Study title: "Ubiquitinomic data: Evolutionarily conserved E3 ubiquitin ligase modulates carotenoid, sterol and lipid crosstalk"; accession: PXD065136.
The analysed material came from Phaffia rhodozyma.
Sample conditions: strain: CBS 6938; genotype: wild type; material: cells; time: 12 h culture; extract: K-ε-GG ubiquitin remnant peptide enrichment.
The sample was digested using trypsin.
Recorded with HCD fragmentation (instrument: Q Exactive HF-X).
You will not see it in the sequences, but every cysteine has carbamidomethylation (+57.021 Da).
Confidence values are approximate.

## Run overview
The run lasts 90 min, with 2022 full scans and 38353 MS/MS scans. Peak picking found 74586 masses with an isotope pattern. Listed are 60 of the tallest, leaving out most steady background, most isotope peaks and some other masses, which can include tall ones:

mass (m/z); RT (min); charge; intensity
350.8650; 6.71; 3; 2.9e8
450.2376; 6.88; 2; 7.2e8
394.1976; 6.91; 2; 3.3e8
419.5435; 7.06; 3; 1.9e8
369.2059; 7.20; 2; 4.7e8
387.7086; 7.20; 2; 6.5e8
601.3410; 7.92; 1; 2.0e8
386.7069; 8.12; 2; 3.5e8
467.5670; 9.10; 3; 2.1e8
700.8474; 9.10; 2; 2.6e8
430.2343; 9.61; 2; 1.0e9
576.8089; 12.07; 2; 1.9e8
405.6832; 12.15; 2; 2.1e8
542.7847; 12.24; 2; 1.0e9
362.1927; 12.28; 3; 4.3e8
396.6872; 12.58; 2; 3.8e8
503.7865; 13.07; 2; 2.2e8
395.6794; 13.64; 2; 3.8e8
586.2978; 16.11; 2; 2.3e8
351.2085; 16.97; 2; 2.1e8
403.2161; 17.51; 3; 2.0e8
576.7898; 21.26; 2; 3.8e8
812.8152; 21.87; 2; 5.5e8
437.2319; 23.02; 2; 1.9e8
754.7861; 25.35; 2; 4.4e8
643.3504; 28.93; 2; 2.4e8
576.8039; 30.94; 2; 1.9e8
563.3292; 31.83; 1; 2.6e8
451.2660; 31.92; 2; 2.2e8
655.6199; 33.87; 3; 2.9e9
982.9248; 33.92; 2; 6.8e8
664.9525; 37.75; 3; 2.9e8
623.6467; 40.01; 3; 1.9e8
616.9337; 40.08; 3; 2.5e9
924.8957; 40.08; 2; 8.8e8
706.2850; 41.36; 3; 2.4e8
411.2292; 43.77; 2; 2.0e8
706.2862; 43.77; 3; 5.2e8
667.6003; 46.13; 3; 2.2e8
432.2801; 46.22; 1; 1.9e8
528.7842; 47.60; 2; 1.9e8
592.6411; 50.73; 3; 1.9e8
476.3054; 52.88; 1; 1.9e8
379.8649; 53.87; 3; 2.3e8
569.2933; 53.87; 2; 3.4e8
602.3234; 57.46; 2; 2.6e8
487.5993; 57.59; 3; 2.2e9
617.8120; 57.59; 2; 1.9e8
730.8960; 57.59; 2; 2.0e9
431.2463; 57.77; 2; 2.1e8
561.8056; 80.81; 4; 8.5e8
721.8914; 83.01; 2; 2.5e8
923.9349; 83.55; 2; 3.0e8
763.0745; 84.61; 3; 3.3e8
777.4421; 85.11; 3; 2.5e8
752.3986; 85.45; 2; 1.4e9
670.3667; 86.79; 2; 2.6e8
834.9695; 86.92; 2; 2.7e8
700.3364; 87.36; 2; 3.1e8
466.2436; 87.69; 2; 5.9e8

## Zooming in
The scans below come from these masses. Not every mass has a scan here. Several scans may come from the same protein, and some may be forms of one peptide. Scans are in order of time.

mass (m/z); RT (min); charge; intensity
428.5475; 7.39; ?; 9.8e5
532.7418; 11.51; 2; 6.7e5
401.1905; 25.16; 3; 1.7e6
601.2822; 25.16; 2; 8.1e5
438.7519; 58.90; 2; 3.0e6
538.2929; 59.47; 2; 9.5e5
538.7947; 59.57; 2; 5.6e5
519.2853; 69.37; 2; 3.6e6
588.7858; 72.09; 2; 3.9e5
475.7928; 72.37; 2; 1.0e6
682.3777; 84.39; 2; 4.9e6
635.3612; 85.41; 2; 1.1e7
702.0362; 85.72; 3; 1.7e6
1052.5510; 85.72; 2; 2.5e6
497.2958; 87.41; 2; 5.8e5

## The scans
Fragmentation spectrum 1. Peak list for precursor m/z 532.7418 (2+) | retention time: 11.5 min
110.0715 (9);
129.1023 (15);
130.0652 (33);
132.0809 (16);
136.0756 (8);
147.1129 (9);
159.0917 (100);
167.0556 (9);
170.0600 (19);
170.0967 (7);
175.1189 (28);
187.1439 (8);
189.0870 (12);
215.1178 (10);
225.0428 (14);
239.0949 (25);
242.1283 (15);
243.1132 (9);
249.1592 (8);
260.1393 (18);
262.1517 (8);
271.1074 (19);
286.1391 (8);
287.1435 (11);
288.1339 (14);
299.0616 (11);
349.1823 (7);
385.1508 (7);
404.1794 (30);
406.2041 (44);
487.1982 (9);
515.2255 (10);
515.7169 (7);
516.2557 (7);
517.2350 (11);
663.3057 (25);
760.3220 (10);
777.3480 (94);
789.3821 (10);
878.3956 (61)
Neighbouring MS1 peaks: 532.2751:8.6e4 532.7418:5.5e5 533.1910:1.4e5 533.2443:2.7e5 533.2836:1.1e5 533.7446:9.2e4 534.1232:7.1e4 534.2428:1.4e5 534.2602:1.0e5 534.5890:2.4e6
Best hit: WTNEQGSSR
Confidence: confident
Competing matches: n/a
Source protein: Phosphoribosylformylglycinamidine synthase (A0A0F7SFA4, Phaffia rhodozyma)
Peaks accounted for: y1 (175.1189), y2 (262.1517), y3 (349.1823), y4 (406.2041), y6 (663.3057), y7 (777.3480), y8 (878.3956), b2 (288.1339), y5-H2O (516.2557), y5-NH3 (517.2350), y7-NH3 (760.3220), b3-NH3 (385.1508), a2 (260.1393), imm(W) (159.0917)

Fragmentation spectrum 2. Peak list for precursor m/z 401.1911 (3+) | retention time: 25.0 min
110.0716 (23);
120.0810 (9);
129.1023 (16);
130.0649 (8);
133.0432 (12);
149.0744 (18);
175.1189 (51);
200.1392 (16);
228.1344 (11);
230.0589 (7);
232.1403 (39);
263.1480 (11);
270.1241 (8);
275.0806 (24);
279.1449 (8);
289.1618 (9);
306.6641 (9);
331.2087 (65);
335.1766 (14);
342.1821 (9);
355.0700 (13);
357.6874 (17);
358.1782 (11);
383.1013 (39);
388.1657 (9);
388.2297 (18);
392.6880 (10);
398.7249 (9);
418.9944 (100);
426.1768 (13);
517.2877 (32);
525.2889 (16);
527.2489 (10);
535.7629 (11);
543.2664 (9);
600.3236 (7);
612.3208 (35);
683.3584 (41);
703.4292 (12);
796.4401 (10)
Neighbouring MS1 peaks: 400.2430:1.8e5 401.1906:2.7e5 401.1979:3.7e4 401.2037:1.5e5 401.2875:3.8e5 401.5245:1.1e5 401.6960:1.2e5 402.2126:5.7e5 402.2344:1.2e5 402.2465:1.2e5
Best hit: MCNLASHVNR
Confidence: confident
Competing matches: n/a
Source protein: Phosphoribosylformylglycinamidine synthase (A0A0F7SFA4, Phaffia rhodozyma)
Peaks accounted for: y1 (175.1189), y2 (289.1618), y3 (388.2297), y4 (525.2889), y4^2 (263.1480), y5 (612.3208), y5^2 (306.6641), y6 (683.3584), y6^2 (342.1821), y7 (796.4401), y7^2 (398.7249), y9^2 (535.7629), y9-NH3^2 (527.2489), internal CNL (388.1657), imm(H) (110.0716), imm(C(cam)) (133.0432)

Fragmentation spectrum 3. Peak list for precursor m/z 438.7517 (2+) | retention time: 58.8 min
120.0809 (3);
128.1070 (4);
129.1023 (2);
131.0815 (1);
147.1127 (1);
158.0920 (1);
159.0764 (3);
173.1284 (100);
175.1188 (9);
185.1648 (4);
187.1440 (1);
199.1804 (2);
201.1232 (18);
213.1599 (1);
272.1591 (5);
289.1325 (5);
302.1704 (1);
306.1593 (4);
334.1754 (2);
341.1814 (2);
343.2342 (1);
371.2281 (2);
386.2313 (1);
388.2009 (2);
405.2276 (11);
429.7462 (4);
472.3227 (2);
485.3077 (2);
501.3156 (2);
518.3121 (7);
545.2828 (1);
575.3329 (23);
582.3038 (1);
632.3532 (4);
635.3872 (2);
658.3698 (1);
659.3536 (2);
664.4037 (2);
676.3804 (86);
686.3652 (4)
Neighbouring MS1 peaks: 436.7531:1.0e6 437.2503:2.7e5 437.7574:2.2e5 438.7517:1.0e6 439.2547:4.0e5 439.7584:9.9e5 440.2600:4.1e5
Best hit: SITGLVMR
Confidence: probable
Competing matches: n/a
Source protein: Phosphoribosylformylglycinamidine synthase (A0A0F7SFA4, Phaffia rhodozyma)
Peaks accounted for: y1 (175.1188), y2 (306.1593), y3 (405.2276), y4 (518.3121), y5 (575.3329), y6 (676.3804), b2 (201.1232), b3 (302.1704), y1-NH3 (158.0920), y2-NH3 (289.1325), y3-NH3 (388.2009), y6-H2O (658.3698), y6-NH3 (659.3536), y7-H2O^2 (386.2313), b4-H2O (341.1814), a2 (173.1284), prec-H2O^2 (429.7462), internal TG-CO (131.0815), internal TG (159.0764), internal LV-CO (185.1648), internal LV (213.1599), internal ITG (272.1591), internal TGLV (371.2281)

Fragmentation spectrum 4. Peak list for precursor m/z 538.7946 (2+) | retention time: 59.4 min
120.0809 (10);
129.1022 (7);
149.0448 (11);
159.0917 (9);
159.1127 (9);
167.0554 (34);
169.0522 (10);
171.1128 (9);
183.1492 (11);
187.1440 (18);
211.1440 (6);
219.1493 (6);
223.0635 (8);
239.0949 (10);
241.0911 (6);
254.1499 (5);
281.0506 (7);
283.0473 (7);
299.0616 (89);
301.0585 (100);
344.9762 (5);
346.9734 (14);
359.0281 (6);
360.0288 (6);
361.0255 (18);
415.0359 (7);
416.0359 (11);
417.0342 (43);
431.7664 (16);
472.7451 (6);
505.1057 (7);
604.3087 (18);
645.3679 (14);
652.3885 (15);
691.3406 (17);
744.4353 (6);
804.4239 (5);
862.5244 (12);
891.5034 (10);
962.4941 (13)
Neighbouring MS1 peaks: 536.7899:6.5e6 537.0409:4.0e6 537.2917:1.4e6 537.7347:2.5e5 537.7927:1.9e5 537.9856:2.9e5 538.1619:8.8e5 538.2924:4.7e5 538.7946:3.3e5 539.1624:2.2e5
Best hit: IGTLSPWSSK via the M+1 peak
Confidence: probable
Competing matches: n/a
Source protein: Phosphoribosylformylglycinamidine synthase (A0A0F7SFA4, Phaffia rhodozyma)
Peaks accounted for: y5 (604.3087), y6 (691.3406), y7 (804.4239), y9 (962.4941), b2 (171.1128), y1-H2O (129.1022), y9-H2O^2 (472.7451), b3-H2O (254.1499), imm(W) (159.0917)

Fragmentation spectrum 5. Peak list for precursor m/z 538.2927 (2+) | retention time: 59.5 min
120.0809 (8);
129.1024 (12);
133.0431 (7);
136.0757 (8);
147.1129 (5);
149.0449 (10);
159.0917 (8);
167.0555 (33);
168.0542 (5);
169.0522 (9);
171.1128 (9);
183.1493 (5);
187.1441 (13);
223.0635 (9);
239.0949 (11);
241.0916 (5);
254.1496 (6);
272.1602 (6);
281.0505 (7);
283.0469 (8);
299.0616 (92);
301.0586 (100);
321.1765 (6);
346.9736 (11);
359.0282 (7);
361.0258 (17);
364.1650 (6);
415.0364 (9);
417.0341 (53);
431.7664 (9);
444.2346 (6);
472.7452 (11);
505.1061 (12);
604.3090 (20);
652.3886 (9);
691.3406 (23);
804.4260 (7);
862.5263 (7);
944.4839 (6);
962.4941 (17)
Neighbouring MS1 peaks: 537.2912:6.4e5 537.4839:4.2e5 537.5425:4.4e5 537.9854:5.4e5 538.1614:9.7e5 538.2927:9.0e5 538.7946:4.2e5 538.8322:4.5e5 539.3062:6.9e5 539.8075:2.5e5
Best hit: IGTLSPWSSK
Confidence: confident
Competing matches: n/a
Source protein: Phosphoribosylformylglycinamidine synthase (A0A0F7SFA4, Phaffia rhodozyma)
Peaks accounted for: y1 (147.1129), y3 (321.1765), y5 (604.3090), y6 (691.3406), y7 (804.4260), y9 (962.4941), b2 (171.1128), b3 (272.1602), y1-H2O (129.1024), y8-H2O^2 (444.2346), y9-H2O (944.4839), y9-H2O^2 (472.7452), b3-H2O (254.1496), imm(W) (159.0917)

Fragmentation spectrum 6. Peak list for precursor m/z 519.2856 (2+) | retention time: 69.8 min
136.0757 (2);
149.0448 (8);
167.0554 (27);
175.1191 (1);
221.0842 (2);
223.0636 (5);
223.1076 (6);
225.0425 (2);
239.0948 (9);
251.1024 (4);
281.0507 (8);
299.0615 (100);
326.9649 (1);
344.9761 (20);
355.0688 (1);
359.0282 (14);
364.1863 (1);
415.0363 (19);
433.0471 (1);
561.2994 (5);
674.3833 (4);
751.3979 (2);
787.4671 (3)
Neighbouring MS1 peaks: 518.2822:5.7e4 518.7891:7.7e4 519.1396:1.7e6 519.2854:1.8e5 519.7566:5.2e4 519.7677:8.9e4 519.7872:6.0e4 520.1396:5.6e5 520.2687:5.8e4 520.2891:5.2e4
Best hit: SYLITIGDR
Confidence: probable
Competing matches: n/a
Source protein: Phosphoribosylformylglycinamidine synthase (A0A0F7SFA4, Phaffia rhodozyma)
Peaks accounted for: y1 (175.1191), y5 (561.2994), y6 (674.3833), y7 (787.4671), b2 (251.1024), b3 (364.1863), a2 (223.1076), imm(Y) (136.0757)

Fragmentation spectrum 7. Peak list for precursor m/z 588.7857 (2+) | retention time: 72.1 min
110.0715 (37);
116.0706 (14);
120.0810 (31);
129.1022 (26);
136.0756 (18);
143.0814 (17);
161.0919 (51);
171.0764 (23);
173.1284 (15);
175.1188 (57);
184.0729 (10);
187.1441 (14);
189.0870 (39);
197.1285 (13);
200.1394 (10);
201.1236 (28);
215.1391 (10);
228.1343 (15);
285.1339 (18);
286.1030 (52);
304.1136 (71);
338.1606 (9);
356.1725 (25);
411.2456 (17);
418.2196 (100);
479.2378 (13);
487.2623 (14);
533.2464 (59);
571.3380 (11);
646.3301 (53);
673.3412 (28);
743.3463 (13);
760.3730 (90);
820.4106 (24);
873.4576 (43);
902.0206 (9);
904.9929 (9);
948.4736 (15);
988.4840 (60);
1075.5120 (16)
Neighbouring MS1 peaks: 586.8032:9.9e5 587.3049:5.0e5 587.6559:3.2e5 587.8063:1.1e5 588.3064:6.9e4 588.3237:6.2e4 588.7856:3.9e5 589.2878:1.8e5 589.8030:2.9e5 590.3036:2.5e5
Best hit: TSDLNLDGWR
Confidence: confident
Competing matches: n/a
Source protein: Phosphoribosylformylglycinamidine synthase (A0A0F7SFA4, Phaffia rhodozyma)
Peaks accounted for: y1 (175.1188), y3 (418.2196), y4 (533.2464), y5 (646.3301), y6 (760.3730), y7 (873.4576), y8 (988.4840), y9 (1075.5120), b2 (189.0870), b3 (304.1136), y6-NH3 (743.3463), b2-H2O (171.0764), b3-H2O (286.1030), a2 (161.0919), internal LN-CO (200.1394), internal LN (228.1343)

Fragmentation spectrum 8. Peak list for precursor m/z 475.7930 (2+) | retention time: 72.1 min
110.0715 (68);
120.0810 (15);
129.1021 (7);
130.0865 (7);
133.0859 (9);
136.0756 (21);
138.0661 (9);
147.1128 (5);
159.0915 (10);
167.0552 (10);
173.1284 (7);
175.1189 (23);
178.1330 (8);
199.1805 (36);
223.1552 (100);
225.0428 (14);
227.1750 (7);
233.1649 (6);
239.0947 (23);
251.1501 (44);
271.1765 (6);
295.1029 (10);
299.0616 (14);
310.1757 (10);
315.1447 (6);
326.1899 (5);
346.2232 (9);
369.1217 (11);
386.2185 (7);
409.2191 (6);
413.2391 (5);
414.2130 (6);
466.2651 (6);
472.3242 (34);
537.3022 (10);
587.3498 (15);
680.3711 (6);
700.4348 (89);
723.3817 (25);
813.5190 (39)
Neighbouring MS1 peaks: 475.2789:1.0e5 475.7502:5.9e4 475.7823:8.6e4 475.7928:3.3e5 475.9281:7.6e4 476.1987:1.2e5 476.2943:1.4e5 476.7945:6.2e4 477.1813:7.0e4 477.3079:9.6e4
Best hit: HILDALLR
Confidence: confident
Competing matches: n/a
Source protein: Phosphoribosylformylglycinamidine synthase (A0A0F7SFA4, Phaffia rhodozyma)
Peaks accounted for: y1 (175.1189), y4 (472.3242), y5 (587.3498), y6 (700.4348), y7 (813.5190), b2 (251.1501), y2-NH3 (271.1765), b3-H2O (346.2232), a2 (223.1552), internal IL-CO (199.1805), internal IL (227.1750), internal ILDA (413.2391), imm(H) (110.0715)

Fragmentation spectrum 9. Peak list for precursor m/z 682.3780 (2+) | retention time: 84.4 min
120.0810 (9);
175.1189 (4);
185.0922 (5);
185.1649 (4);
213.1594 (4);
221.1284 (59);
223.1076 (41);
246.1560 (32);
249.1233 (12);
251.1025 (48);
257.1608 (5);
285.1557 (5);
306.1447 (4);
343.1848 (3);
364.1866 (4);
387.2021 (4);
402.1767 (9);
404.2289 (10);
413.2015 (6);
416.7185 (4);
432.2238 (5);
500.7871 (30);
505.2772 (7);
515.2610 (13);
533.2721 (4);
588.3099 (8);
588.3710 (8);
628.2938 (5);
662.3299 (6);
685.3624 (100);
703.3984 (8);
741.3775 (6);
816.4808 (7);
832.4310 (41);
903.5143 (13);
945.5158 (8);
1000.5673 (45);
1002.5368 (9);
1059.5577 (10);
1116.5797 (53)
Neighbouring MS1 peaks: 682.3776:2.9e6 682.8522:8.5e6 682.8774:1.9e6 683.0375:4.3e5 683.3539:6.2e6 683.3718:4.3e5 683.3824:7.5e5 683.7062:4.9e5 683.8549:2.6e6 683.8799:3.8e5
Best hit: SYLPSLDSGAILK
Confidence: confident
Competing matches: n/a
Source protein: Phosphoribosylformylglycinamidine synthase (A0A0F7SFA4, Phaffia rhodozyma)
Peaks accounted for: y6 (588.3710), y7 (703.3984), y8 (816.4808), y9 (903.5143), y10 (1000.5673), y10^2 (500.7871), b2 (251.1025), b3 (364.1866), a2 (223.1076), internal PSLD (413.2015)
Probably co-isolated: TFGGGLFPGGIDAR [z=2] - y1 (175.1189), y2 (246.1560), b2 (249.1233), b3 (306.1447), b6 (533.2721), y6 (588.3099), y7 (685.3624), y8 (832.4310), y9 (945.5158), y10 (1002.5368), y11 (1059.5577), y12 (1116.5797)

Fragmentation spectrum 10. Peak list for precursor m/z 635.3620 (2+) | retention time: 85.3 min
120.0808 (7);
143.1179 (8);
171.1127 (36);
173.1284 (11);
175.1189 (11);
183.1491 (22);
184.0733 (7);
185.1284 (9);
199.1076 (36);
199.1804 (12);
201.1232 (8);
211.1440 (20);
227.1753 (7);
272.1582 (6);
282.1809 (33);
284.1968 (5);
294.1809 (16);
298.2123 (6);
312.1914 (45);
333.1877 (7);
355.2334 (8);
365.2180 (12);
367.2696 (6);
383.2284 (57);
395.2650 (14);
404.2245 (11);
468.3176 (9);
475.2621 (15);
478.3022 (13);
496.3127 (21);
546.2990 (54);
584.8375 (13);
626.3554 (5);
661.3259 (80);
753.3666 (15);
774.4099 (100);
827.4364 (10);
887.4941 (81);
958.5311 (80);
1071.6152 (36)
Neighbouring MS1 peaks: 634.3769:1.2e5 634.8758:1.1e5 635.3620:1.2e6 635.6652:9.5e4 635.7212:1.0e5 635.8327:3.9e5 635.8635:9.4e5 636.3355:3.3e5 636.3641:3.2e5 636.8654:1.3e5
Best hit: TPLALLDAAASAR
Confidence: confident
Competing matches: n/a
Source protein: Phosphoribosylformylglycinamidine synthase (A0A0F7SFA4, Phaffia rhodozyma)
Peaks accounted for: y1 (175.1189), y3 (333.1877), y4 (404.2245), y5 (475.2621), y6 (546.2990), y7 (661.3259), y8 (774.4099), y9 (887.4941), y10 (958.5311), y11 (1071.6152), y12^2 (584.8375), b2 (199.1076), b3 (312.1914), b4 (383.2284), b5 (496.3127), b3-H2O (294.1809), b4-H2O (365.2180), b5-H2O (478.3022), a2 (171.1127), a3 (284.1968), a4 (355.2334), a5 (468.3176), prec-H2O^2 (626.3554), internal PL-CO (183.1491), internal LA (185.1284), internal LL-CO (199.1804), internal PL (211.1440), internal LL (227.1753), internal PLA (282.1809), internal LAL (298.2123), internal PLAL (395.2650)

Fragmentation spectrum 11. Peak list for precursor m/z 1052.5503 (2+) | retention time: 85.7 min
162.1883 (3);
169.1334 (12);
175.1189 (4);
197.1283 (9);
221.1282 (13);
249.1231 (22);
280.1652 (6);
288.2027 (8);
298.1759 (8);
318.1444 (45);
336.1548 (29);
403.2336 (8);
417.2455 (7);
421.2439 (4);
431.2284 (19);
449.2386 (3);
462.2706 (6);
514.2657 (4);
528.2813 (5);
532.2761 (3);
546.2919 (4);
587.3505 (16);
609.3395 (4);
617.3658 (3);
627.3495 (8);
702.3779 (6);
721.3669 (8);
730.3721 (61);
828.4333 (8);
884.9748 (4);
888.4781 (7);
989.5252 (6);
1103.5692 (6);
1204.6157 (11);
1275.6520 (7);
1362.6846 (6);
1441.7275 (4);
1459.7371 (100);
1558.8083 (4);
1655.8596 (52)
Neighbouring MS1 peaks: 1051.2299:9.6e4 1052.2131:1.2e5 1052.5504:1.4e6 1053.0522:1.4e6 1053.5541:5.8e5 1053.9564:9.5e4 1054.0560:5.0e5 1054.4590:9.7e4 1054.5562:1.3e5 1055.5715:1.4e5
Best hit: TFSLPVPSATNTSVDAVEIR
Confidence: confident
Competing matches: n/a
Source protein: Phosphoribosylformylglycinamidine synthase (A0A0F7SFA4, Phaffia rhodozyma)
Peaks accounted for: y1 (175.1189), y2 (288.2027), y3 (417.2455), y5 (587.3505), y6 (702.3779), y8 (888.4781), y9 (989.5252), y10 (1103.5692), y11 (1204.6157), y12 (1275.6520), y13 (1362.6846), y14 (1459.7371), y14^2 (730.3721), y15 (1558.8083), y16 (1655.8596), y16^2 (828.4333), y17^2 (884.9748), b2 (249.1231), b3 (336.1548), b4 (449.2386), b5 (546.2919), y14-H2O (1441.7275), y14-H2O^2 (721.3669), b3-H2O (318.1444), b4-H2O (431.2284), b5-H2O (528.2813), b6-H2O (627.3495), a2 (221.1282), a4 (421.2439), internal PV-CO (169.1334), internal PV (197.1283), internal SLP-H2O (280.1652), internal SLP (298.1759)

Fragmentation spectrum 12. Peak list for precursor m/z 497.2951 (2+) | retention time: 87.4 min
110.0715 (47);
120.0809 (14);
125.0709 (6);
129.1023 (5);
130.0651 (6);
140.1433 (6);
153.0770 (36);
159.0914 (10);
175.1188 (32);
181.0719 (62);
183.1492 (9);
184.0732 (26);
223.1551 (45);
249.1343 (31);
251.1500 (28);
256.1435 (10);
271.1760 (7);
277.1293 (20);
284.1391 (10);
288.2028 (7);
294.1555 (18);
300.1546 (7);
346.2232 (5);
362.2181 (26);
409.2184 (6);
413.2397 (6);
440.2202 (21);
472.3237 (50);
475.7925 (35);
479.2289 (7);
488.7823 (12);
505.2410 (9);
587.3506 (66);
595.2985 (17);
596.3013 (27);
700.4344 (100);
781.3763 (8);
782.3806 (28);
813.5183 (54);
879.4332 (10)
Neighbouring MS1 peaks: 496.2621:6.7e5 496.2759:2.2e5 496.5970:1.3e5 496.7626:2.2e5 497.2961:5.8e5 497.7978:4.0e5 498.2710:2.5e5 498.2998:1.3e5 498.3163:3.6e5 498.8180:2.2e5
Compared with scan 8, the neutral mass is about 43.00 Da heavier. The peaks in common include scan 8's y1, y4, y5, y6 and y7. Shifted by that mass: that scan's b2 to 294.1555.
Best hit: [Carbamyl]-HILDALLR
Confidence: probable
Competing matches: n/a
Source protein: Phosphoribosylformylglycinamidine synthase (A0A0F7SFA4, Phaffia rhodozyma)
Peaks accounted for: y1 (175.1188), y2 (288.2028), y4 (472.3237), y5 (587.3506), y6 (700.4344), y7 (813.5183), b1 (181.0719), b2 (294.1555), y2-NH3 (271.1760), a1 (153.0770), prec-NH3^2 (488.7823), internal LDA (300.1546), internal ILDA (413.2397), imm(H) (110.0715)

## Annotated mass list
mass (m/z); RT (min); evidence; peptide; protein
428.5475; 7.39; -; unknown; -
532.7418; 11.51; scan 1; WTNEQGSSR; Phosphoribosylformylglycinamidine synthase (A0A0F7SFA4)
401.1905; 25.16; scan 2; MCNLASHVNR; Phosphoribosylformylglycinamidine synthase (A0A0F7SFA4)
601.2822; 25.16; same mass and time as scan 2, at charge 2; MCNLASHVNR; Phosphoribosylformylglycinamidine synthase (A0A0F7SFA4)
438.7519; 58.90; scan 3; SITGLVMR; Phosphoribosylformylglycinamidine synthase (A0A0F7SFA4)
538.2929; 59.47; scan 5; IGTLSPWSSK; Phosphoribosylformylglycinamidine synthase (A0A0F7SFA4)
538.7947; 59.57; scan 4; IGTLSPWSSK via the M+1 peak; Phosphoribosylformylglycinamidine synthase (A0A0F7SFA4)
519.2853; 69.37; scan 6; SYLITIGDR; Phosphoribosylformylglycinamidine synthase (A0A0F7SFA4)
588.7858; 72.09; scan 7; TSDLNLDGWR; Phosphoribosylformylglycinamidine synthase (A0A0F7SFA4)
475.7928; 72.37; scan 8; HILDALLR; Phosphoribosylformylglycinamidine synthase (A0A0F7SFA4)
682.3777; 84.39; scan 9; SYLPSLDSGAILK; Phosphoribosylformylglycinamidine synthase (A0A0F7SFA4)
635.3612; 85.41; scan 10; TPLALLDAAASAR; Phosphoribosylformylglycinamidine synthase (A0A0F7SFA4)
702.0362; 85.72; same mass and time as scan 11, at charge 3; TFSLPVPSATNTSVDAVEIR; Phosphoribosylformylglycinamidine synthase (A0A0F7SFA4)
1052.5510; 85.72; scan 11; TFSLPVPSATNTSVDAVEIR; Phosphoribosylformylglycinamidine synthase (A0A0F7SFA4)
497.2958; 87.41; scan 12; [Carbamyl]-HILDALLR; Phosphoribosylformylglycinamidine synthase (A0A0F7SFA4)

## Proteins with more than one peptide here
- Scans 1, 2, 3, 4, 5, 6, 7, 8, 9, 10, 11 and 12: 10 peptides of Phosphoribosylformylglycinamidine synthase (A0A0F7SFA4, Phaffia rhodozyma). These scans cover residues 101-108, 132-141, 148-157, 425-434, 487-506, 736-748, 764-780, 818-830 and 902-910 of its 1435 residues.